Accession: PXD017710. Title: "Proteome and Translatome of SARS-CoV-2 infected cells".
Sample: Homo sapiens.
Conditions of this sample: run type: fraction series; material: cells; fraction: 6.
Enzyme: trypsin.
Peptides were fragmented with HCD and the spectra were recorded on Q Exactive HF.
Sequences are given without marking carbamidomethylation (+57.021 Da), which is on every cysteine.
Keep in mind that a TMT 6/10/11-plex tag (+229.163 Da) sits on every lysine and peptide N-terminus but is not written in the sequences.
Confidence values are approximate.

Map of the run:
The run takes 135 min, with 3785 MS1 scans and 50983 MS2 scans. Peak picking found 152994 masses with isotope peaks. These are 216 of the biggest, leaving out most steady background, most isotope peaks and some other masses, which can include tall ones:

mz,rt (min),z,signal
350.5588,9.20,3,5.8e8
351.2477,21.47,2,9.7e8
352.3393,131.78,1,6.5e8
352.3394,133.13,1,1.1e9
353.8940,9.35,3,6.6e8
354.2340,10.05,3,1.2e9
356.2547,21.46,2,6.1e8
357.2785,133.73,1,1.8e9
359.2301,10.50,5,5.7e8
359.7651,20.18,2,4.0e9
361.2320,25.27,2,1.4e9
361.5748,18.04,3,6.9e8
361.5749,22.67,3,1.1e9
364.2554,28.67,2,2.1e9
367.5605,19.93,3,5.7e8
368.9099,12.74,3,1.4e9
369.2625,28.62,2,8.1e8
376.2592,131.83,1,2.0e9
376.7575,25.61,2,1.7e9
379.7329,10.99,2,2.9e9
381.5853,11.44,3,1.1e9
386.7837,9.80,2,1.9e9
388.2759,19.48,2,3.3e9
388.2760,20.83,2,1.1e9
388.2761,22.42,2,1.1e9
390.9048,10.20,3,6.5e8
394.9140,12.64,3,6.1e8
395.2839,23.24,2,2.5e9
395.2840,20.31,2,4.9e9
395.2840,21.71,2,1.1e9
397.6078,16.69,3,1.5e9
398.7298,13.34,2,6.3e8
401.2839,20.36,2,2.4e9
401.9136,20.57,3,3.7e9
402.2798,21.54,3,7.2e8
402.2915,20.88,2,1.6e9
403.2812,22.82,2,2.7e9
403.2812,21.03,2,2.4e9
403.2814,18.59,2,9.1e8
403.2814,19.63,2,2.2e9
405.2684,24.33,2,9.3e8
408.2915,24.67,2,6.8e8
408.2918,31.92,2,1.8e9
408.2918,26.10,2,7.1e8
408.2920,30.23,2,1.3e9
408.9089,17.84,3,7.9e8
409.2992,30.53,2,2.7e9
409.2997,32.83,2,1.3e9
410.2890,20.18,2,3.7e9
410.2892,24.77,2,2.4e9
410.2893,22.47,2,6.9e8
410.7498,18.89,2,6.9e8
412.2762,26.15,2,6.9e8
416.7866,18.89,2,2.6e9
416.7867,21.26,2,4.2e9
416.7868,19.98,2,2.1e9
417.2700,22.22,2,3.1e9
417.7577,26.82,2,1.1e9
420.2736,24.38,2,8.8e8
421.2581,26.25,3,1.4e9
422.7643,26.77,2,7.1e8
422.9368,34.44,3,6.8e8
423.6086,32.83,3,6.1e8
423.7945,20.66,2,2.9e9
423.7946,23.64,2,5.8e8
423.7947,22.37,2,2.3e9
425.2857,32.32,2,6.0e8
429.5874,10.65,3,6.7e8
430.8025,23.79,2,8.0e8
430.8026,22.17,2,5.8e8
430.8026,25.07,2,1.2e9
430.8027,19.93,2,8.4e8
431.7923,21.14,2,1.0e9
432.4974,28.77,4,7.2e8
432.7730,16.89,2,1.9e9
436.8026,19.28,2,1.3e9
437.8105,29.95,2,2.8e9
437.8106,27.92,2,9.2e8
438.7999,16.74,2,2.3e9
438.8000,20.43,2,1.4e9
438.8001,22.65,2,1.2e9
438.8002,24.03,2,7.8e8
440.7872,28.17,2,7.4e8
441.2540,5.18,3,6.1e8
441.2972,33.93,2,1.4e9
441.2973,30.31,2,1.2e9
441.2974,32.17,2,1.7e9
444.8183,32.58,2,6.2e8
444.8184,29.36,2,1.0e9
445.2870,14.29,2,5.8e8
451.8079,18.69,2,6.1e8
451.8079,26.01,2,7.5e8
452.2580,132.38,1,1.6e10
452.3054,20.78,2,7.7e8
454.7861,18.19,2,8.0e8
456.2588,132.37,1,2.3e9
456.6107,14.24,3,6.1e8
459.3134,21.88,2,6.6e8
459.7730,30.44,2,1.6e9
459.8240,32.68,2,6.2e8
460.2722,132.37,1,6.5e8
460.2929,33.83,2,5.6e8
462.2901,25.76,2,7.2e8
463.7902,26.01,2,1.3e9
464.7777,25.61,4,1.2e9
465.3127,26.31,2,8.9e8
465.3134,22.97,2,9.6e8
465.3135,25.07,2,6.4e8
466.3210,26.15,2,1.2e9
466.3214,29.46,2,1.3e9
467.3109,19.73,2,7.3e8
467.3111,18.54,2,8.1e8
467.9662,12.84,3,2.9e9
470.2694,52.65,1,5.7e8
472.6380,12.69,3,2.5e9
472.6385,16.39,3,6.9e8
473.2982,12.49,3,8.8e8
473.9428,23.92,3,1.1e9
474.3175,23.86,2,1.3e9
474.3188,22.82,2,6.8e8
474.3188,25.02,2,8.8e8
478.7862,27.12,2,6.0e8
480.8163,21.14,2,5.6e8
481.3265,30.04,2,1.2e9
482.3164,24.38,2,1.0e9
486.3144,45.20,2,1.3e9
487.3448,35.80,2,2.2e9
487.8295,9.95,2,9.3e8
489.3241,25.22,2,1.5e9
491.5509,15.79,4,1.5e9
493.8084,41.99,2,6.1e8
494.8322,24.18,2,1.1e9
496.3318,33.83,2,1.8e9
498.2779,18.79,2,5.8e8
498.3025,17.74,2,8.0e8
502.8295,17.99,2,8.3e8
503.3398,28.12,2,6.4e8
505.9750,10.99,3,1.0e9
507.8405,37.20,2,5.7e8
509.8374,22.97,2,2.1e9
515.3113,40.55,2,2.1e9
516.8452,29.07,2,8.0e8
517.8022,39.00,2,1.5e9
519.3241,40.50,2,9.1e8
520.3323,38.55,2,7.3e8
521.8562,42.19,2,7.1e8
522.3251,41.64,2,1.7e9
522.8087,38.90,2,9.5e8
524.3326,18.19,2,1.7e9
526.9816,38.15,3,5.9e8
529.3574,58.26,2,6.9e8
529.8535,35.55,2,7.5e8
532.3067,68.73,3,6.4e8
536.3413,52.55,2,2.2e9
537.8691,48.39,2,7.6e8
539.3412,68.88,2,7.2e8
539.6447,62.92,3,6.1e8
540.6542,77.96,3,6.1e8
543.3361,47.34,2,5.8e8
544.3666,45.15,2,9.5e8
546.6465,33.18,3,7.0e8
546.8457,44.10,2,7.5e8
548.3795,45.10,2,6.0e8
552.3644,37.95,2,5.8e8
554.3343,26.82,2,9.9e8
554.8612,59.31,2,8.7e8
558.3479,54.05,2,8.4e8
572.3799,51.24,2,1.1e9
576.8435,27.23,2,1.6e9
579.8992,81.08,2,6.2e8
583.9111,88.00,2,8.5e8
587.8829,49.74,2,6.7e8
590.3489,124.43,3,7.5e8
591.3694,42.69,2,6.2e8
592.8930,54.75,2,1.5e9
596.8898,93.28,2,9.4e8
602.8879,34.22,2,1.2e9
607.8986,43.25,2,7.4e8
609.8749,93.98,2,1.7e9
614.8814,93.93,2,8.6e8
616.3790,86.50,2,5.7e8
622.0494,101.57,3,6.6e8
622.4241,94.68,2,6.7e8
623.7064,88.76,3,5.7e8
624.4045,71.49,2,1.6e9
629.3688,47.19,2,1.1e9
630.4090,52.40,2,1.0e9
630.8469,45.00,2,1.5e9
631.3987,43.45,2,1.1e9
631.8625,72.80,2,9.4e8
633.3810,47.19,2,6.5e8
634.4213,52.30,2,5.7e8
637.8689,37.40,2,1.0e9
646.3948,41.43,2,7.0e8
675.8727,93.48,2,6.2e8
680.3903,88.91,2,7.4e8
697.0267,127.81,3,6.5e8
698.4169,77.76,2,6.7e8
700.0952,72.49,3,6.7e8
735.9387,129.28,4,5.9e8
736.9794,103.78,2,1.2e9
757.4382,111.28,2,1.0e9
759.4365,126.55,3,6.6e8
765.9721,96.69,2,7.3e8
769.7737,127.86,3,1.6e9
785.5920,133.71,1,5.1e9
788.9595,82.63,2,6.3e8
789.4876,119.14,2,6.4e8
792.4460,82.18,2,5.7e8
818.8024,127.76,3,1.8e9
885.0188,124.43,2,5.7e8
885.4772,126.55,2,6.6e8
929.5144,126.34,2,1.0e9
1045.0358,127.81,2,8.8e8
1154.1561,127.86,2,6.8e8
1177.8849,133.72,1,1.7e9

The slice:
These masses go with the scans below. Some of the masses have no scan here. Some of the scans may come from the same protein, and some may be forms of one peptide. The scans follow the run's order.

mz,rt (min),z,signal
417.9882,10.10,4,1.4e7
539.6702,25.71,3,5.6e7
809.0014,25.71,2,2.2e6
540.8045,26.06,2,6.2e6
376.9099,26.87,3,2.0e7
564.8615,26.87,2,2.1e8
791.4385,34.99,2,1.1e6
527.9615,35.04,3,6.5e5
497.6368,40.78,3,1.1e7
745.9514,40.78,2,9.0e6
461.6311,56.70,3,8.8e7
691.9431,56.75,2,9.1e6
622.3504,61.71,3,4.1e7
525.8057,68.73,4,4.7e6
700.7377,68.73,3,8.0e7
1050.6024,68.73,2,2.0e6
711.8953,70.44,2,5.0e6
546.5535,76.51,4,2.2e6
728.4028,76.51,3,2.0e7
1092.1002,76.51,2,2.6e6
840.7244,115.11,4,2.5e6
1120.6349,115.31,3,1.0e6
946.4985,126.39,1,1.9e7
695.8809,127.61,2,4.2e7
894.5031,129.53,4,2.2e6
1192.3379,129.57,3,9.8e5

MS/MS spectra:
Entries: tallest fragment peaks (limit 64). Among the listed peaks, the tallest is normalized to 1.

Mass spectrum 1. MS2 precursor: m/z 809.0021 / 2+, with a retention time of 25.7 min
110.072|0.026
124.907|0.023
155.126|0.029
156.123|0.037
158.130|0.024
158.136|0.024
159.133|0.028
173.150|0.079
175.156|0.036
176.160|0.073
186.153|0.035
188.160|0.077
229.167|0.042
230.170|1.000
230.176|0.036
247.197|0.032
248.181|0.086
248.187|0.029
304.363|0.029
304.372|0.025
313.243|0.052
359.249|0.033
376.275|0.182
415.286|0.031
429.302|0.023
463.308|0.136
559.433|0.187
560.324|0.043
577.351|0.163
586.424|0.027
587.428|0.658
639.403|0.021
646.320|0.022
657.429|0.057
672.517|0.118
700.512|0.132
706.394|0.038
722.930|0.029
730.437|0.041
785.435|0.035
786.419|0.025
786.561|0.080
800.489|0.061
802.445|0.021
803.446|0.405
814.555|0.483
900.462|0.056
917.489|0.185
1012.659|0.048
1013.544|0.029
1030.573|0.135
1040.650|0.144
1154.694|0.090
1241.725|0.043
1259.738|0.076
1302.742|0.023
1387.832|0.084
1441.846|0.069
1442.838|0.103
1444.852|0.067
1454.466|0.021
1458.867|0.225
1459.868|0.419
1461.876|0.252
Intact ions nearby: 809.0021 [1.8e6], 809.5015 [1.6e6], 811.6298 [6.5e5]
Best match: KINPENSK (99%)
Assigned peaks: 230.170 intact tag, 359.249 y1-NH3, 376.275 y1, 463.308 y2, 559.433 a1, 560.324 y3-NH3, 577.351 y3, 587.428 b1, 672.517 a2, 700.512 b2, 706.394 y4, 785.435 y5-H2O, 786.419 y5-NH3, 786.561 a3, 800.489 prec-NH3(2+), 803.446 y5, 814.555 b3, 900.462 y6-NH3, 917.489 y6, 1012.659 a5, 1013.544 y7-NH3, 1030.573 y7, 1040.650 b5, 1154.694 b6, 1241.725 b7

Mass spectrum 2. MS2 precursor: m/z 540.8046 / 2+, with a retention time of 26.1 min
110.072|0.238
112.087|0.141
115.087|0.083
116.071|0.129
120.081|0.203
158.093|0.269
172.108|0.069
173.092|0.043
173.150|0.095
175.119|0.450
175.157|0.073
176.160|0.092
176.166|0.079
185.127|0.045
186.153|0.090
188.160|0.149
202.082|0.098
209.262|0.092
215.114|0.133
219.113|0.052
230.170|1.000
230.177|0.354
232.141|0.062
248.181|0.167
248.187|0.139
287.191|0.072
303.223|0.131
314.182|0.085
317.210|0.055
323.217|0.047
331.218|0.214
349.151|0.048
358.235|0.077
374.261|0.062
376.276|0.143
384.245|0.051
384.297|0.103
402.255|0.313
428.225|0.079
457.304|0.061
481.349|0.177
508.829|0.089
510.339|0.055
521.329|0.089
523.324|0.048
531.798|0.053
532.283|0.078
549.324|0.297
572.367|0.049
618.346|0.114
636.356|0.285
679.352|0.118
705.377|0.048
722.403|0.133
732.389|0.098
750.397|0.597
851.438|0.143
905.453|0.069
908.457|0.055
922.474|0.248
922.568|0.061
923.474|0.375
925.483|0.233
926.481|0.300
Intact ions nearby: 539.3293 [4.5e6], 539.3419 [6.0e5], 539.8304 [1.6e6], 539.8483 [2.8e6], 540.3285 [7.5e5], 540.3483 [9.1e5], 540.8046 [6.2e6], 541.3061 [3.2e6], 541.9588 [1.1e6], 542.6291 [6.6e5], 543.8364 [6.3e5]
Best match: TAFSNVGR (99%)
Assigned peaks: 112.087 imm R-NH3, 120.081 imm F, 158.093 y1-NH3, 175.119 y1, 215.114 y2-NH3, 230.170 intact tag, 232.141 y2, 303.223 a1, 314.182 y3-NH3, 331.218 b1, 349.151 internal-FSN, 374.261 a2, 384.245 b2-H2O, 402.255 b2, 428.225 y4-NH3, 521.329 a3, 531.798 prec-H2O(2+), 532.283 y5, 549.324 b3, 618.346 b4-H2O, 636.356 b4, 679.352 y6, 722.403 a5, 732.389 b5-H2O, 750.397 b5

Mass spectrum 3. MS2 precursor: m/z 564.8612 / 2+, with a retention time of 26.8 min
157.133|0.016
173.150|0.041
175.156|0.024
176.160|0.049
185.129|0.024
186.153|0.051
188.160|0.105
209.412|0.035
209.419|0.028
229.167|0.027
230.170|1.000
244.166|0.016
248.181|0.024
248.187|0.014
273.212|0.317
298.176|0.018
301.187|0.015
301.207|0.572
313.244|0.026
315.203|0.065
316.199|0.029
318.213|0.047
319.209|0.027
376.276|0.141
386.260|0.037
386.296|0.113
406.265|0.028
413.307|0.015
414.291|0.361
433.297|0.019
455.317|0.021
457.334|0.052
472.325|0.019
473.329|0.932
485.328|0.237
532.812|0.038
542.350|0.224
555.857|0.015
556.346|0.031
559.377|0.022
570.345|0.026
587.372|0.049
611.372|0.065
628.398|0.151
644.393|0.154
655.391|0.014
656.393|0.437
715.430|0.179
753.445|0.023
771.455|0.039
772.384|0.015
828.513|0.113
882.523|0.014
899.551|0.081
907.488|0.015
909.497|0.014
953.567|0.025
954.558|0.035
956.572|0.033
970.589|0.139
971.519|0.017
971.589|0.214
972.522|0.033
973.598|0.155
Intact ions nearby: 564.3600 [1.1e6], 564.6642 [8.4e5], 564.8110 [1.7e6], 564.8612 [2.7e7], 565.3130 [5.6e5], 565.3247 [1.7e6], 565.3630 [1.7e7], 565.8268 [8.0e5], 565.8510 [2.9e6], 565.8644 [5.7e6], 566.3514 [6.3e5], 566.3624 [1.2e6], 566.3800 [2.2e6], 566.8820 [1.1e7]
Best match: ALAGNPK (99%)
Assigned peaks: 157.133 internal-LA-CO, 185.129 internal-LA, 230.170 intact tag, 273.212 a1, 301.207 b1, 376.276 y1, 386.296 a2, 414.291 b2, 455.317 y2-H2O, 457.334 a3, 473.329 y2, 485.328 b3, 542.350 b4, 555.857 prec-H2O(2+), 556.346 prec-NH3(2+), 570.345 y3-NH3, 587.372 y3, 628.398 a5, 644.393 y4, 656.393 b5, 715.430 y5, 753.445 b6, 828.513 y6

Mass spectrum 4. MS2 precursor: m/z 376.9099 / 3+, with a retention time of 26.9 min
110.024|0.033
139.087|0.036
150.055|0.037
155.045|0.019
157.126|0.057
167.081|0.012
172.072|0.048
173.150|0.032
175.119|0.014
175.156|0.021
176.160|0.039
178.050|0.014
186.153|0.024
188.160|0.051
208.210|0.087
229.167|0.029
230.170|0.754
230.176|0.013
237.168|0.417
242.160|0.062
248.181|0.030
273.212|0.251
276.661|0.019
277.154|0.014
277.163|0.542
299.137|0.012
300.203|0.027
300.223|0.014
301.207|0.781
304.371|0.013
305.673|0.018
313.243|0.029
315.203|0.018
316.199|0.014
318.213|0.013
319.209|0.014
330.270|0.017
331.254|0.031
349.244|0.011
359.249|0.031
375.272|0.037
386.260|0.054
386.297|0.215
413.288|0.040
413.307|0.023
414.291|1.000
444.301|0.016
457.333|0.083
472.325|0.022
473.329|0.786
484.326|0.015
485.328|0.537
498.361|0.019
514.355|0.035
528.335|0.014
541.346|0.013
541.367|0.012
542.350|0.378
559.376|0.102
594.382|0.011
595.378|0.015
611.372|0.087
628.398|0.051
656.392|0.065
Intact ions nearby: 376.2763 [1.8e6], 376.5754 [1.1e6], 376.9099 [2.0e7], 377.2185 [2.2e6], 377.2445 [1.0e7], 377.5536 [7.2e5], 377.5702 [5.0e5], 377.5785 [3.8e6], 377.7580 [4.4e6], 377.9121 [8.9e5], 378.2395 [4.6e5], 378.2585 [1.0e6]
Same neutral mass as scan 3, in a different charge state and at about the same time. The peaks in common include that scan's b1, b2, b3, b4, b5 and y2.
Best match: ALAGNPK (90%)
Assigned peaks: 172.072 internal-GN, 230.170 intact tag, 237.168 y2(2+), 273.212 a1, 301.207 b1, 359.249 y1-NH3, 386.297 a2, 414.291 b2, 457.333 a3, 473.329 y2, 485.328 b3, 514.355 a4, 542.350 b4, 628.398 a5, 656.392 b5

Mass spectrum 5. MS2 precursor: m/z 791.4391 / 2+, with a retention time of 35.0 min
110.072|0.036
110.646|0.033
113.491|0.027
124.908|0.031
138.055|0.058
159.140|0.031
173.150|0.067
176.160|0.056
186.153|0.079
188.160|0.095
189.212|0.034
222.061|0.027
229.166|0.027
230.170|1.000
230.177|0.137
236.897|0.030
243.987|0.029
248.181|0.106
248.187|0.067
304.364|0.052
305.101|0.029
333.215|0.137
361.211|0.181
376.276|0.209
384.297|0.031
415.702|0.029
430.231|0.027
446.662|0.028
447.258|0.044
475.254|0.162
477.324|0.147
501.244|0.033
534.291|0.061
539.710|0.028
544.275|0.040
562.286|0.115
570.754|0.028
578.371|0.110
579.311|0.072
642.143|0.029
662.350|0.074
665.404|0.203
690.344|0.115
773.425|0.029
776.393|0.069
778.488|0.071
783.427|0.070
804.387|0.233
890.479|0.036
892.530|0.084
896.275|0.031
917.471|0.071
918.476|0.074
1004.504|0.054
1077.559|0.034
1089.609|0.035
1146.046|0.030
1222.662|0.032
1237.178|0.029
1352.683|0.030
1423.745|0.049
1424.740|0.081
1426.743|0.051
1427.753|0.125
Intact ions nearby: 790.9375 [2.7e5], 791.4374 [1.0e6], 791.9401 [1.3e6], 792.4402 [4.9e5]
Best match: MNSQNLSTTK (99%)
Assigned peaks: 230.170 intact tag, 333.215 a1, 361.211 b1, 376.276 y1, 447.258 a2, 475.254 b2, 477.324 y2, 534.291 a3, 544.275 b3-H2O, 562.286 b3, 578.371 y3, 662.350 a4, 665.404 y4, 690.344 b4, 776.393 a5, 778.488 y5, 804.387 b5, 892.530 y6, 917.471 b6, 918.476 b6+i, 1004.504 b7, 1089.609 y8-H2O

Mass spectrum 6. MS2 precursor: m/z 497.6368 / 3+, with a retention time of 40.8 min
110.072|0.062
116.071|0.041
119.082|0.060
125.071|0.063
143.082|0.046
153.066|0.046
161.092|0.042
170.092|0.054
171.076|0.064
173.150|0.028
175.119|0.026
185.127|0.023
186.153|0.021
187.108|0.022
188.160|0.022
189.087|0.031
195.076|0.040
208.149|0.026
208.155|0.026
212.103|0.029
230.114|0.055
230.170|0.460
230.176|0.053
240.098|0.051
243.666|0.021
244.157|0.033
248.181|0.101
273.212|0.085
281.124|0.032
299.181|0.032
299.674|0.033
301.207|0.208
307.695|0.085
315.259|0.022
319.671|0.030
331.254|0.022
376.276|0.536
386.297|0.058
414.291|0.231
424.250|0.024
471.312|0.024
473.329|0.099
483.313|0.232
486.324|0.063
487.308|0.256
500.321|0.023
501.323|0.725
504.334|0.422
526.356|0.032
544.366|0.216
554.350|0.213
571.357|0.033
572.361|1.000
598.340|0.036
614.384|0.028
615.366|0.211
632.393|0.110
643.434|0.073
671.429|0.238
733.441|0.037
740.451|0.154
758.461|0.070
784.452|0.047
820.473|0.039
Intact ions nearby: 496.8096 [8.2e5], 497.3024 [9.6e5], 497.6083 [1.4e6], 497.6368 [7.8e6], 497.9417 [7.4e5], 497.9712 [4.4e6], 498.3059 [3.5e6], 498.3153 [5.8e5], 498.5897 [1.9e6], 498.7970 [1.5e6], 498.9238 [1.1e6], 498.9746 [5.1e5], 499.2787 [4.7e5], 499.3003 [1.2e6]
Best match: ALSAVSTQQK (99%)
Assigned peaks: 161.092 internal-ST-CO, 171.076 internal-ST-H2O, 187.108 internal-VS, 189.087 internal-ST, 212.103 internal-TQ-H2O, 230.114 internal-TQ, 230.170 intact tag, 244.157 y2-NH3(2+), 273.212 a1, 301.207 b1, 376.276 y1, 386.297 a2, 414.291 b2, 473.329 a3, 483.313 b3-H2O, 486.324 y2-H2O, 487.308 y2-NH3, 501.323 b3, 504.334 y2, 544.366 a4, 554.350 b4-H2O, 572.361 b4, 614.384 y3-H2O, 615.366 y3-NH3, 632.393 y3, 643.434 a5, 671.429 b5, 733.441 y4, 740.451 b6-H2O, 758.461 b6, 820.473 y5

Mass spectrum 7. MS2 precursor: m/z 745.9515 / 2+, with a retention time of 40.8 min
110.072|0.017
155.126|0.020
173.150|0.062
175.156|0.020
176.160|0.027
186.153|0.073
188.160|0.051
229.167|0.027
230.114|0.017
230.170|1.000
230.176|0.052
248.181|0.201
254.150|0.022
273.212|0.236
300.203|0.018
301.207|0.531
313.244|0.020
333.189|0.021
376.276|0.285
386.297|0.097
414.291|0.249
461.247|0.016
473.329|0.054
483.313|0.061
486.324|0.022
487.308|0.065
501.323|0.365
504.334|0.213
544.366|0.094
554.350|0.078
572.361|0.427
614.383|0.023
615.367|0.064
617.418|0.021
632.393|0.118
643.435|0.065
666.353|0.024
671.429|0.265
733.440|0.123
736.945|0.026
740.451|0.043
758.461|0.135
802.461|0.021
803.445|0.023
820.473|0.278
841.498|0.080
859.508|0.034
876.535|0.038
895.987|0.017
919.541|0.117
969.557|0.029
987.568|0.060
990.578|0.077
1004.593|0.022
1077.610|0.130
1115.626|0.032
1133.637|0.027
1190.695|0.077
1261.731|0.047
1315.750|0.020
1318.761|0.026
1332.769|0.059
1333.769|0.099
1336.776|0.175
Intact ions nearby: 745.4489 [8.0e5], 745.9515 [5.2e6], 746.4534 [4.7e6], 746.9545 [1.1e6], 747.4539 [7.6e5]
The same neutral mass as scan 6, at another charge and at about the same time. Recurring here: that scan's b4, b5, b6, y1, y2, y3, y4 and y5.
Best match: ALSAVSTQQK (99%)
Assigned peaks: 230.114 internal-TQ, 230.170 intact tag, 273.212 a1, 301.207 b1, 376.276 y1, 386.297 a2, 414.291 b2, 473.329 a3, 483.313 b3-H2O, 486.324 y2-H2O, 487.308 y2-NH3, 501.323 b3, 504.334 y2, 544.366 a4, 554.350 b4-H2O, 572.361 b4, 614.383 y3-H2O, 615.367 y3-NH3, 632.393 y3, 643.435 a5, 671.429 b5, 733.440 y4, 736.945 prec-H2O(2+), 740.451 b6-H2O, 758.461 b6, 802.461 y5-H2O, 803.445 y5-NH3, 820.473 y5, 841.498 b7-H2O, 859.508 b7, 919.541 y6, 969.557 b8-H2O, 987.568 b8, 990.578 y7, 1077.610 y8, 1115.626 b9, 1190.695 y9

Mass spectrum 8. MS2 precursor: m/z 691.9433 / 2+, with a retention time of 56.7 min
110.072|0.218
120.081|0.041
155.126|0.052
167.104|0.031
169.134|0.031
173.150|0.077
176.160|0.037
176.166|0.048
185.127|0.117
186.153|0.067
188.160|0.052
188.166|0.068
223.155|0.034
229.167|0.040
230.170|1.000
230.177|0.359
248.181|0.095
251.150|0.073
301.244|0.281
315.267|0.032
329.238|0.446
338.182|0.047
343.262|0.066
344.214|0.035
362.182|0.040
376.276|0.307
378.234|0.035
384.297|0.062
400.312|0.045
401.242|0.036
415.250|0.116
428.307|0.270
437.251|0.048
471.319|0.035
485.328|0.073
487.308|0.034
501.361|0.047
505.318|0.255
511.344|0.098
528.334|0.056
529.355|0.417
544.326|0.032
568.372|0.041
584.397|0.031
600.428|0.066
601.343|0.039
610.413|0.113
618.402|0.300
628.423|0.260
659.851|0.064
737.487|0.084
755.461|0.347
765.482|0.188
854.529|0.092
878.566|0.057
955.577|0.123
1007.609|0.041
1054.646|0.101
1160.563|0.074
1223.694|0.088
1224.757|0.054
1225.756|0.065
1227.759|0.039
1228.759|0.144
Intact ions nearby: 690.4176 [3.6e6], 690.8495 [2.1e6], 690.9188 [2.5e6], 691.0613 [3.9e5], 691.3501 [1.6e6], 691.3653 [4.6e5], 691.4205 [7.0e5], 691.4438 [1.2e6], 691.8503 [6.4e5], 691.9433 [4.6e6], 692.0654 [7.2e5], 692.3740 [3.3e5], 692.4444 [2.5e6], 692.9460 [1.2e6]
Best match: VVTVHLEK (99%)
Assigned peaks: 110.072 imm H, 223.155 internal-HL-CO, 230.170 intact tag, 251.150 internal-HL, 301.244 a1, 329.238 b1, 338.182 internal-TVH, 376.276 y1, 378.234 y4(2+), 400.312 a2, 428.307 b2, 437.251 internal-VTVH, 487.308 y2-H2O, 501.361 a3, 505.318 y2, 511.344 b3-H2O, 529.355 b3, 600.428 a4, 610.413 b4-H2O, 618.402 y3, 628.423 b4, 737.487 a5, 755.461 y4, 765.482 b5, 854.529 y5, 878.566 b6, 955.577 y6, 1007.609 b7, 1054.646 y7

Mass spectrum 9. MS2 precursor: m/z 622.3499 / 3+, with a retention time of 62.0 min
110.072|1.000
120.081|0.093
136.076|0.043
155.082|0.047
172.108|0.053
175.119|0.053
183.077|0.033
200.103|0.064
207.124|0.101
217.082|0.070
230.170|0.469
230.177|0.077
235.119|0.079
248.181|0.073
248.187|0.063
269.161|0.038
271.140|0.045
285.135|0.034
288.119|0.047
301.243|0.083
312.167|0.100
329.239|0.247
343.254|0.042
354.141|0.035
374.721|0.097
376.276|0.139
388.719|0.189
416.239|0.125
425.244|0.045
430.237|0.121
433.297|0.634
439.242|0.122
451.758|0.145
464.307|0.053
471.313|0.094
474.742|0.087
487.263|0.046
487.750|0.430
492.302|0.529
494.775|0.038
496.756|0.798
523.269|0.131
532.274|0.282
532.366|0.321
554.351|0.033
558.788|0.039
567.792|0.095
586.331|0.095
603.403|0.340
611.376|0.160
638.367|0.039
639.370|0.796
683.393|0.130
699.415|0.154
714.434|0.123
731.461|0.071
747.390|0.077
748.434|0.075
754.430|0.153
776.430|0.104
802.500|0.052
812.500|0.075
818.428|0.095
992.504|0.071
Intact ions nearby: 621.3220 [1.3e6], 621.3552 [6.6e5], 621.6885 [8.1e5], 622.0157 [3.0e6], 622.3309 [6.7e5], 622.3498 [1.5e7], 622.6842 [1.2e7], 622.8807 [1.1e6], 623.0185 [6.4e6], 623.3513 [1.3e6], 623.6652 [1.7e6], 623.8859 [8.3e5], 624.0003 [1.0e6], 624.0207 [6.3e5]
Best match: VYFHTDAAQAVGK (99%)
Assigned peaks: 110.072 imm H, 120.081 imm F, 136.076 imm Y, 172.108 internal-AQ-CO, 200.103 internal-AQ, 217.082 internal-TD, 230.170 intact tag, 271.140 internal-AAQ, 285.135 internal-FH, 288.119 internal-TDA, 301.243 a1, 329.239 b1, 354.141 internal-HTD, 376.276 y1, 388.719 b4(2+), 430.237 b5-H2O(2+), 433.297 y2, 439.242 b5(2+), 464.307 a2, 487.750 b6-H2O(2+), 492.302 b2, 496.756 b6(2+), 523.269 b7-H2O(2+), 532.274 b7(2+), 532.366 y3, 558.788 b8-H2O(2+), 567.792 b8(2+), 603.403 y4, 611.376 a3, 639.370 b3, 714.434 y5-NH3, 731.461 y5, 748.434 a4, 776.430 b4, 802.500 y6, 992.504 b6
Probably co-isolated: LQM(+15.99)EAPHIIVGTPGR/3 at m/z 622.02, with 175.119 y1, 471.313 b2, 487.263 y5, 586.331 y6, 699.415 y7, 747.390 b4, 812.500 y8, 818.428 b5

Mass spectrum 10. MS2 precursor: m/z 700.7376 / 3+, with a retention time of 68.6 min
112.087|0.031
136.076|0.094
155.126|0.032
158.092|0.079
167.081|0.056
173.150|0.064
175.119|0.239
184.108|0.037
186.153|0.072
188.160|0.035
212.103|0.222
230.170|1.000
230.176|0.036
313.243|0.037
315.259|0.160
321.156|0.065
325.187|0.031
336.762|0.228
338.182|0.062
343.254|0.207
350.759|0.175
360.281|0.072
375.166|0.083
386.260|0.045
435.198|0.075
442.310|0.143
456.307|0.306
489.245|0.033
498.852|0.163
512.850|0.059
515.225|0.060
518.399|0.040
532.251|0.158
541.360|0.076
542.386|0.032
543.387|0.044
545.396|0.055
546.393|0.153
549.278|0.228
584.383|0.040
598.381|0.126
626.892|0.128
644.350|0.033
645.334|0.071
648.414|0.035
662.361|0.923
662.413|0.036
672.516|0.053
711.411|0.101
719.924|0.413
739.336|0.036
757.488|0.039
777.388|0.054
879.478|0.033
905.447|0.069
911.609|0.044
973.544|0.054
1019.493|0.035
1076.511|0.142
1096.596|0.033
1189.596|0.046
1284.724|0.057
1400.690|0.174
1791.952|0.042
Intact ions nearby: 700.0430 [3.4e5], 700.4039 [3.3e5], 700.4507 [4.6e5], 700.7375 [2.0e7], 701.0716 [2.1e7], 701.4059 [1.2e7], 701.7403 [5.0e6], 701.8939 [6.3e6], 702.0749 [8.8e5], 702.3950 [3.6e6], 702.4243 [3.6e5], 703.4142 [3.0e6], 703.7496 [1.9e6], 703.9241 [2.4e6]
Best match: LKPNLGNGADLPNYR (99%)
Assigned peaks: 112.087 imm R-NH3, 136.076 imm Y, 158.092 y1-NH3, 175.119 y1, 184.108 internal-PN-CO, 212.103 internal-PN, 230.170 intact tag, 315.259 a1, 321.156 y2-NH3, 325.187 internal-PNL, 338.182 y2, 343.254 b1, 350.759 b2(2+), 375.166 internal-PNY, 435.198 y3-NH3, 456.307 b4(2+), 512.850 b5(2+), 532.251 y4-NH3, 541.360 b6(2+), 549.278 y4, 598.381 b7(2+), 626.892 b8(2+), 645.334 y5-NH3, 662.361 y5, 662.413 b9(2+), 672.516 a2, 711.411 b10-NH3(2+), 719.924 b10(2+), 777.388 y6, 879.478 y14(2+), 905.447 y8, 911.609 b4, 1019.493 y9, 1076.511 y10, 1189.596 y11, 1400.690 y13

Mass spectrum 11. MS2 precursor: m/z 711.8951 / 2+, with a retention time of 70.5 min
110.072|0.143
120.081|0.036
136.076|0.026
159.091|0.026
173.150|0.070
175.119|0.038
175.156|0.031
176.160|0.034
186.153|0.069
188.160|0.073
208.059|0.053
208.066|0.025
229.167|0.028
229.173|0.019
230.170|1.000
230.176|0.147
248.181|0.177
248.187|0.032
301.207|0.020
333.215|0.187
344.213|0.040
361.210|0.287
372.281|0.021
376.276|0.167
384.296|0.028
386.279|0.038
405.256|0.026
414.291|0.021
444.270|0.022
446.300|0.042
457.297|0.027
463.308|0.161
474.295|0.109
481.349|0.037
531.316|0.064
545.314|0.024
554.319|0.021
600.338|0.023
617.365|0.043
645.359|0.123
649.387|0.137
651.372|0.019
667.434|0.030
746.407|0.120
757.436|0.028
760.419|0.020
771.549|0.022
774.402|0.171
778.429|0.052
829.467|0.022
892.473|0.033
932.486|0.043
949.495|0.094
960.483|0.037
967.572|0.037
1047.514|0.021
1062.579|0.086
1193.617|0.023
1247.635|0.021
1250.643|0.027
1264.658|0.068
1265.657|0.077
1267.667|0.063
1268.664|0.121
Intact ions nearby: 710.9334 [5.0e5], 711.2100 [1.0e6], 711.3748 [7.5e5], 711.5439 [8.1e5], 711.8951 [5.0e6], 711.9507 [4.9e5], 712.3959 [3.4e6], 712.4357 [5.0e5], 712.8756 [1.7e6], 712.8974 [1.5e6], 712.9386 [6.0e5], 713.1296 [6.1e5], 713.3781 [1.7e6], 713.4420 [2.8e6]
Best match: MLGNEWSK (99%)
Assigned peaks: 159.091 imm W, 230.170 intact tag, 333.215 a1, 361.210 b1, 376.276 y1, 446.300 a2, 463.308 y2, 474.295 b2, 531.316 b3, 617.365 a4, 645.359 b4, 649.387 y3, 746.407 a5, 760.419 y4-H2O, 774.402 b5, 778.429 y4, 892.473 y5, 932.486 a6, 949.495 y6, 960.483 b6, 1047.514 b7, 1062.579 y7

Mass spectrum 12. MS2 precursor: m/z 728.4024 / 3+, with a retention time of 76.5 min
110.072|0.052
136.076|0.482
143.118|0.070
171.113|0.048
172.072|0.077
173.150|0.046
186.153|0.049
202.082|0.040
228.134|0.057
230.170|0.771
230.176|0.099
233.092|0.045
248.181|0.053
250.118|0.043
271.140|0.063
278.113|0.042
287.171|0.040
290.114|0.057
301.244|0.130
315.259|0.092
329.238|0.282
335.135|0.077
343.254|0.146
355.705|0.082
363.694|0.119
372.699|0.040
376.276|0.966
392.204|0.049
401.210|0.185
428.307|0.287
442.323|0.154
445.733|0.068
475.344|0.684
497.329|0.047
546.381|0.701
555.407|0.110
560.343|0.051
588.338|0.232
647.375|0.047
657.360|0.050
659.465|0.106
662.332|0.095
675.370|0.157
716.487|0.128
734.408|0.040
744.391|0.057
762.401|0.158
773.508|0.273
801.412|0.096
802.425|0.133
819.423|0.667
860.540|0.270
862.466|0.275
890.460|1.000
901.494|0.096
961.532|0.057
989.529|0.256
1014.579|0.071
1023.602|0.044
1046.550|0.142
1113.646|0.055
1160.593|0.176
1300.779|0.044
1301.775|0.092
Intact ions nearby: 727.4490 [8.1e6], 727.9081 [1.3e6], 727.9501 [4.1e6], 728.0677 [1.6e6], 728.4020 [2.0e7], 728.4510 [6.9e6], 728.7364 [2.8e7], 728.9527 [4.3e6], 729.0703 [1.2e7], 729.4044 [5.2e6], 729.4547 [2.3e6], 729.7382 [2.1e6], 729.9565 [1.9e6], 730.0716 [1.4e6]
Best match: VVCSSGAVGNYSGGLAVK (99%)
Assigned peaks: 136.076 imm Y, 143.118 internal-AV-CO, 171.113 internal-AV, 172.072 internal-GN, 202.082 internal-SGG, 228.134 internal-GAV, 230.170 intact tag, 250.118 internal-NY-CO, 271.140 internal-VGN, 278.113 internal-NY, 301.244 a1, 329.238 b1, 335.135 internal-GNY, 376.276 y1, 428.307 b2, 475.344 y2, 546.381 y3, 560.343 a3, 588.338 b3, 647.375 y11(2+), 657.360 b4-H2O, 659.465 y4, 675.370 b4, 716.487 y5, 734.408 a5, 744.391 b5-H2O, 762.401 b5, 773.508 y6, 801.412 b6-H2O, 819.423 b6, 860.540 y7, 862.466 a7, 890.460 b7, 961.532 a8, 989.529 b8, 1023.602 y8, 1046.550 b9, 1160.593 b10

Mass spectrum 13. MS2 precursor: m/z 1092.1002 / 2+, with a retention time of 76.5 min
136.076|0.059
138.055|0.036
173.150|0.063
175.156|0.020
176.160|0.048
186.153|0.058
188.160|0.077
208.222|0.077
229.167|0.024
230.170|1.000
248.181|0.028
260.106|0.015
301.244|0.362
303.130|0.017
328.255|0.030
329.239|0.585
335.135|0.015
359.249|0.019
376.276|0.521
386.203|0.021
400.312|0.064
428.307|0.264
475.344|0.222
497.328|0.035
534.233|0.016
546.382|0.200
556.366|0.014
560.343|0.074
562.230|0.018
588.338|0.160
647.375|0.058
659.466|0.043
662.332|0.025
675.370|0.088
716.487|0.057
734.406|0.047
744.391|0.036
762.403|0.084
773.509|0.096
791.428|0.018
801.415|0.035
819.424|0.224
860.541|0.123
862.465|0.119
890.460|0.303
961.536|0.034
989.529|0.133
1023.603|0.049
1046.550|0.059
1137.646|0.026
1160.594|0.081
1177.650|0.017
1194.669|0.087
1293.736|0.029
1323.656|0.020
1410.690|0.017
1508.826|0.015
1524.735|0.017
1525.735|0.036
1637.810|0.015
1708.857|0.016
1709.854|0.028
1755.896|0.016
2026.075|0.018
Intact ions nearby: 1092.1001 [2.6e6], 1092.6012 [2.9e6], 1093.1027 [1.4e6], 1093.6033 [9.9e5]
The same neutral mass as scan 12, at another charge and at about the same time. Shared peaks include scan 12's y2, y3, y4, y5, y6, y7, y8 and y11(2+).
Best match: VVCSSGAVGNYSGGLAVK (99%)
Assigned peaks: 136.076 imm Y, 230.170 intact tag, 260.106 internal-VC, 301.244 a1, 303.130 internal-SSGA, 329.239 b1, 335.135 internal-GNY, 359.249 y1-NH3, 376.276 y1, 400.312 a2, 428.307 b2, 475.344 y2, 546.382 y3, 560.343 a3, 588.338 b3, 647.375 y11(2+), 659.466 y4, 675.370 b4, 716.487 y5, 734.406 a5, 744.391 b5-H2O, 762.403 b5, 773.509 y6, 791.428 a6, 801.415 b6-H2O, 819.424 b6, 860.541 y7, 862.465 a7, 890.460 b7, 961.536 a8, 989.529 b8, 1023.603 y8, 1046.550 b9, 1137.646 y9, 1160.594 b10, 1177.650 y10-NH3, 1194.669 y10, 1293.736 y11, 1323.656 b11, 1410.690 b12, 1508.826 y14, 1524.735 b14, 1637.810 b15, 1708.857 b16, 1709.854 b16+i, 1755.896 y16

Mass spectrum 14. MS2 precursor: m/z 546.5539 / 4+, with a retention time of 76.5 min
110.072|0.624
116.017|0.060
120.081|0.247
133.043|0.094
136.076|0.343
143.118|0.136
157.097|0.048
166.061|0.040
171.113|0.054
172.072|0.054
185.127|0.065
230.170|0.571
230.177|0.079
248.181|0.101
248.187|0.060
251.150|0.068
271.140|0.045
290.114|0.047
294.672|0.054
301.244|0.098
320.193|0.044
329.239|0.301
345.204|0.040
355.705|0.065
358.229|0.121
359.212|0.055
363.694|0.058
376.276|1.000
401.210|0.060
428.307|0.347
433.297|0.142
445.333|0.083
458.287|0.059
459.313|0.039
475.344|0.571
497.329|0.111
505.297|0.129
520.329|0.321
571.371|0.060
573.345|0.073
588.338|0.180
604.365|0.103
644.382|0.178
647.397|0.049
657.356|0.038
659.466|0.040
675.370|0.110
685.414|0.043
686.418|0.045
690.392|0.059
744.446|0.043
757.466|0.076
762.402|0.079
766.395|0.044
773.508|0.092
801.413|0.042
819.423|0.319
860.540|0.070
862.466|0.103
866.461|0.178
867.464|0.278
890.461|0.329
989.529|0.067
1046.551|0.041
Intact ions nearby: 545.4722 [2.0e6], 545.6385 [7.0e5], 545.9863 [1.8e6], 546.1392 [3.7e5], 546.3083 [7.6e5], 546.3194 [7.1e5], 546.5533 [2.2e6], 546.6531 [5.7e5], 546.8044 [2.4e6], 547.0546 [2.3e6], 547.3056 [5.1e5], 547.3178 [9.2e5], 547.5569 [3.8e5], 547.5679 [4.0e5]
Same neutral mass as scan 13, in a different charge state and at about the same time. The peaks in common include scan 13's b7, b8, b9, y1, y2, y4, y6 and y7.
Best match: VVCSSGAVGNYSGGLAVK (99%)
Assigned peaks: 133.043 imm C(cam), 136.076 imm Y, 143.118 internal-AV-CO, 157.097 internal-VG, 171.113 internal-AV, 172.072 internal-GN, 185.127 internal-LA, 230.170 intact tag, 271.140 internal-VGN, 301.244 a1, 329.239 b1, 376.276 y1, 428.307 b2, 475.344 y2, 588.338 b3, 657.356 b4-H2O, 659.466 y4, 675.370 b4, 762.402 b5, 773.508 y6, 801.413 b6-H2O, 819.423 b6, 860.540 y7, 862.466 a7, 890.461 b7, 989.529 b8, 1046.551 b9

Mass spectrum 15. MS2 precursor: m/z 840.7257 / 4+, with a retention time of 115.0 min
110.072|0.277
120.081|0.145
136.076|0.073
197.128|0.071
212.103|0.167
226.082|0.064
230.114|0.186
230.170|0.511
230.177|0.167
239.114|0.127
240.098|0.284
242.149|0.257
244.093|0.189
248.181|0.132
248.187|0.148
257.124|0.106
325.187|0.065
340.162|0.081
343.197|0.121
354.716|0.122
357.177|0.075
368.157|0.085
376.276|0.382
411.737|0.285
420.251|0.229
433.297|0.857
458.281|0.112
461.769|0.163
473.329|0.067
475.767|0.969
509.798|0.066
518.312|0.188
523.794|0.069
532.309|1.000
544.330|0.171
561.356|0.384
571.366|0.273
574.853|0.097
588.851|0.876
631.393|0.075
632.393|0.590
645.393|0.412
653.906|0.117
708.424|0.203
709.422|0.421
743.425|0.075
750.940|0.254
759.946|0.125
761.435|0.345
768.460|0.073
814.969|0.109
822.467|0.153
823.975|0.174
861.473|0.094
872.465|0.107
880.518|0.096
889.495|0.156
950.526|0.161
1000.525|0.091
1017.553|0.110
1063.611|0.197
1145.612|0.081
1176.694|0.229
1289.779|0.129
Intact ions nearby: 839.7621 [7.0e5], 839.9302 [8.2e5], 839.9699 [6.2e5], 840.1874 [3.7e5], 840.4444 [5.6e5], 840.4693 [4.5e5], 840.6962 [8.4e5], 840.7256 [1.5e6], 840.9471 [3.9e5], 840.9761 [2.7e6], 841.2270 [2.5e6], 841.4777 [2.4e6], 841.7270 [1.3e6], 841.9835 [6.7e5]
Best match: EVLHNQLLLQTQLVDQLQQQEAQGK (99%)
Assigned peaks: 110.072 imm H, 212.103 internal-QT-H2O, 230.114 internal-QT, 230.170 intact tag, 242.149 internal-QL, 244.093 internal-DQ, 257.124 internal-QQ, 325.187 internal-LQT-H2O, 343.197 internal-LQT, 354.716 b4(2+), 357.177 internal-DQL, 376.276 y1, 411.737 b5(2+), 433.297 y2, 458.281 b2, 475.767 b6(2+), 523.794 b7-NH3(2+), 532.309 b7(2+), 544.330 y3-NH3, 561.356 y3, 571.366 b3, 588.851 b8(2+), 632.393 y4, 645.393 b9(2+), 708.424 b4, 709.422 b10(2+), 743.425 y5-H2O, 750.940 b11-H2O(2+), 759.946 b11(2+), 761.435 y5, 814.969 b12-H2O(2+), 822.467 b5, 823.975 b12(2+), 872.465 y6-NH3, 880.518 b13(2+), 889.495 y6, 950.526 b6, 1000.525 y7-NH3, 1017.553 y7, 1063.611 b7, 1145.612 y8, 1176.694 b8, 1289.779 b9

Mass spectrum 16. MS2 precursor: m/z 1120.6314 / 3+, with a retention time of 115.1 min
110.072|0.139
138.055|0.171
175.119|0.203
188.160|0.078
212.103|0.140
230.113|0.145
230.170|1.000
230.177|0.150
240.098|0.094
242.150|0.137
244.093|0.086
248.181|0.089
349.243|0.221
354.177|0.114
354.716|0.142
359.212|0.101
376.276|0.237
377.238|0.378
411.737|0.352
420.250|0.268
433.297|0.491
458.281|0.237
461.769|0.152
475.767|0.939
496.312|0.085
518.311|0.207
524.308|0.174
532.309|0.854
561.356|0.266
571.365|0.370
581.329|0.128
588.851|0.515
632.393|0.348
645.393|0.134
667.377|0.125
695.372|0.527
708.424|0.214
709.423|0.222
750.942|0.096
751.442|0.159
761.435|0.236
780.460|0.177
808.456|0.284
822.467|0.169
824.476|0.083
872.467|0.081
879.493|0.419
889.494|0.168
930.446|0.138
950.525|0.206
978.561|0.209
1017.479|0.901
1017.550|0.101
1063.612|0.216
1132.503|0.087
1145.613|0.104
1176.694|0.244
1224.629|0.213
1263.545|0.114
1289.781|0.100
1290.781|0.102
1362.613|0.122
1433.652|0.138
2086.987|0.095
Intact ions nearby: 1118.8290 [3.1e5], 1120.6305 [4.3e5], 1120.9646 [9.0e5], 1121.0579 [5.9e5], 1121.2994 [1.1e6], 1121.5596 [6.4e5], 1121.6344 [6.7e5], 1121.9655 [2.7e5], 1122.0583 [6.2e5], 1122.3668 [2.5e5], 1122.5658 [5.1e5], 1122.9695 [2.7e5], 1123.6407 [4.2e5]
Same neutral mass as scan 15, in a different charge state and at about the same time. Shared peaks include that scan's y1, y2, y3, y4, y5, y6, y7 and y8.
Best match: EVLHNQLLLQTQLVDQLQQQEAQGK (99%)
Assigned peaks: 110.072 imm H, 212.103 internal-QT-H2O, 230.113 internal-QT, 230.170 intact tag, 242.150 internal-QL, 244.093 internal-DQ, 354.716 b4(2+), 359.212 b1, 376.276 y1, 411.737 b5(2+), 433.297 y2, 458.281 b2, 475.767 b6(2+), 532.309 b7(2+), 561.356 y3, 571.365 b3, 588.851 b8(2+), 632.393 y4, 645.393 b9(2+), 708.424 b4, 709.423 b10(2+), 750.942 b11-H2O(2+), 751.442 b11-H2O(2+)+i, 761.435 y5, 822.467 b5, 872.467 y6-NH3, 889.494 y6, 950.525 b6, 978.561 b15-H2O(2+), 1017.550 y7, 1063.612 b7, 1145.613 y8, 1176.694 b8, 1289.781 b9, 1290.781 b9+i

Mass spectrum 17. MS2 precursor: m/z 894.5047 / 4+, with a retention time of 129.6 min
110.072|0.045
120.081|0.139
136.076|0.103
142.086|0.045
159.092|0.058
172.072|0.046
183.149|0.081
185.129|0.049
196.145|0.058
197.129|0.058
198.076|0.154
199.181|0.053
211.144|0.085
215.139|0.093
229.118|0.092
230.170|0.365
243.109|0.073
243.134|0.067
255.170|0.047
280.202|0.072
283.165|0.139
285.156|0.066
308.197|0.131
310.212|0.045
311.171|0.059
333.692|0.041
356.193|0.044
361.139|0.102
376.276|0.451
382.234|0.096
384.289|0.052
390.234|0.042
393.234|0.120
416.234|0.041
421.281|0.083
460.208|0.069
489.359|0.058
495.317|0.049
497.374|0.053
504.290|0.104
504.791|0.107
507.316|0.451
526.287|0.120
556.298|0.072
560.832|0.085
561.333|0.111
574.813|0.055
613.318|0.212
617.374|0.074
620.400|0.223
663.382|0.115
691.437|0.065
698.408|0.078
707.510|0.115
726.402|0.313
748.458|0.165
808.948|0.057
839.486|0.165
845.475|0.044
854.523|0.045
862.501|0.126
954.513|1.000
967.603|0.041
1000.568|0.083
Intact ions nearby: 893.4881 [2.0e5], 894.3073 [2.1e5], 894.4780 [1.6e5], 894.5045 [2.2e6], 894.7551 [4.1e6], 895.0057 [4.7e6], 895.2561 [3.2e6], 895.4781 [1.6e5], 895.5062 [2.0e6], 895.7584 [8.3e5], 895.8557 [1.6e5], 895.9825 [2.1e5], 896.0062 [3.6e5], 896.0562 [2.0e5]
Best match: YYGILDPPLIANGLITLIEDDALNGAIMK (90%)
Assigned peaks: 136.076 imm Y, 172.072 internal-NG, 183.149 internal-PL-CO, 185.129 internal-IA, 197.129 internal-IT-H2O, 211.144 internal-PL, 215.139 internal-IT, 229.118 internal-LD, 230.170 intact tag, 243.109 internal-ANG, 243.134 internal-IE, 285.156 internal-NGL, 308.197 internal-PPL, 356.193 internal-IANG, 376.276 y1, 393.234 b1, 421.281 internal-PPLI, 507.316 y2, 556.298 b2, 613.318 b3, 620.400 y3, 691.437 y4, 698.408 a4, 726.402 b4, 748.458 y5, 839.486 b5, 845.475 y6-NH3, 862.501 y6, 954.513 b6

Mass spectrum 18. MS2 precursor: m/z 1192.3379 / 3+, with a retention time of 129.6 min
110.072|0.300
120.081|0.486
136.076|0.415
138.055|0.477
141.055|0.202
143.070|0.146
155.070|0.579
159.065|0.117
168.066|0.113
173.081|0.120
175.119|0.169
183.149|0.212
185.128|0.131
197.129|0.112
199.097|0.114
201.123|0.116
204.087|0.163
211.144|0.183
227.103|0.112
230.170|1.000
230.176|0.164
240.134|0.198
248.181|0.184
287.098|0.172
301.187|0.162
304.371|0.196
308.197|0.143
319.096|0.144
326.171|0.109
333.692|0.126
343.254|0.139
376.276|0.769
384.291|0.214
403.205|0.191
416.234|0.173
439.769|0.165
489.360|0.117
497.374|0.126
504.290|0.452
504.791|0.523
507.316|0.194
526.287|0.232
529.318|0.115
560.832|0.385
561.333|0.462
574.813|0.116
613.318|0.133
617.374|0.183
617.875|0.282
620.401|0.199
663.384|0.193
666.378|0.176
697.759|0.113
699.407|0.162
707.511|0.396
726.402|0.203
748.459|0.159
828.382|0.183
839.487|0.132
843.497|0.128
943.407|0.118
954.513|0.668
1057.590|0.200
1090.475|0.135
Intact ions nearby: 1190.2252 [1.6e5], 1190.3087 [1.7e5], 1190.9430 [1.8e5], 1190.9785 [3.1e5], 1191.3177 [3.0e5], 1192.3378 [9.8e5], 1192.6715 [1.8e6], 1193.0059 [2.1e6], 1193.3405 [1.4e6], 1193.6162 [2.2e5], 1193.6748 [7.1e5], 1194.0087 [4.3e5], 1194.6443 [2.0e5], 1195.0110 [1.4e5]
Same neutral mass as scan 17, in a different charge state and at about the same time. The peaks in common include scan 17's b3, b4, b5, b6, y1, y2, y3 and y5.
Best match: YYGILDPPLIANGLITLIEDDALNGAIMK (90%)
Assigned peaks: 136.076 imm Y, 230.170 intact tag, 376.276 y1, 507.316 y2, 613.318 b3, 620.401 y3, 726.402 b4, 748.459 y5, 839.487 b5, 954.513 b6

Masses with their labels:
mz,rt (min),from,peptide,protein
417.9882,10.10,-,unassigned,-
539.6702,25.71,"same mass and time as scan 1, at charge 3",KINPENSK,NUDC
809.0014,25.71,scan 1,KINPENSK,NUDC
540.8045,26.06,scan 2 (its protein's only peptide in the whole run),TAFSNVGR,MTIF3 (rests on one peptide)
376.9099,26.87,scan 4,ALAGNPK,MGMT (or a close relative)
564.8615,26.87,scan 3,ALAGNPK,MGMT (or a close relative)
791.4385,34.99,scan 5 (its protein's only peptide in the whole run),MNSQNLSTTK,WDR89 (rests on one peptide)
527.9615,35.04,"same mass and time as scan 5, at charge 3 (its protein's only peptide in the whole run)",MNSQNLSTTK,WDR89 (rests on one peptide)
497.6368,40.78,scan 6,ALSAVSTQQK,GOLGA2
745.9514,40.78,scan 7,ALSAVSTQQK,GOLGA2
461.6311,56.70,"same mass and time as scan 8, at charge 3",VVTVHLEK,NUDC
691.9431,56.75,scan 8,VVTVHLEK,NUDC
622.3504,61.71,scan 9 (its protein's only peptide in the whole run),VYFHTDAAQAVGK,NFS1 (rests on one peptide)
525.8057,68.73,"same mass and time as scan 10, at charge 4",LKPNLGNGADLPNYR,NUDC
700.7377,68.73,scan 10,LKPNLGNGADLPNYR,NUDC
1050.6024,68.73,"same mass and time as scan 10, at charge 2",LKPNLGNGADLPNYR,NUDC
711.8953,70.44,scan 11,MLGNEWSK,HMG20A
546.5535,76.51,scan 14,VVCSSGAVGNYSGGLAVK,MGMT
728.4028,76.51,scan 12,VVCSSGAVGNYSGGLAVK,MGMT
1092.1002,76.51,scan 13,VVCSSGAVGNYSGGLAVK,MGMT
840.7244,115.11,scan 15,EVLHNQLLLQTQLVDQLQQQEAQGK,GOLGA2
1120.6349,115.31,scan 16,EVLHNQLLLQTQLVDQLQQQEAQGK,GOLGA2
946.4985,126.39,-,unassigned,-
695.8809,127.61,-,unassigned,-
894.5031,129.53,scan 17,YYGILDPPLIANGLITLIEDDALNGAIMK,HPGD
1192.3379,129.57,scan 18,YYGILDPPLIANGLITLIEDDALNGAIMK,HPGD

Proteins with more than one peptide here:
- Scans 1, 8 and 10: 3 peptides of Nuclear migration protein nudC (NUDC, Q9Y266). These scans cover residues 159-173, 240-247 and 268-275 of its 331 residues.
- Scans 3, 4, 12, 13 and 14: 2 peptides of Methylated-DNA--protein-cysteine methyltransferase (MGMT, P16455). These scans cover residues 119-125 and 148-165 of its 207 residues. 1 of the peptides could also come from a close relative.
- Scans 6, 7, 15 and 16: 2 peptides of Golgin subfamily A member 2 (GOLGA2, Q08379). These scans cover residues 271-280 and 634-658 of its 1002 residues.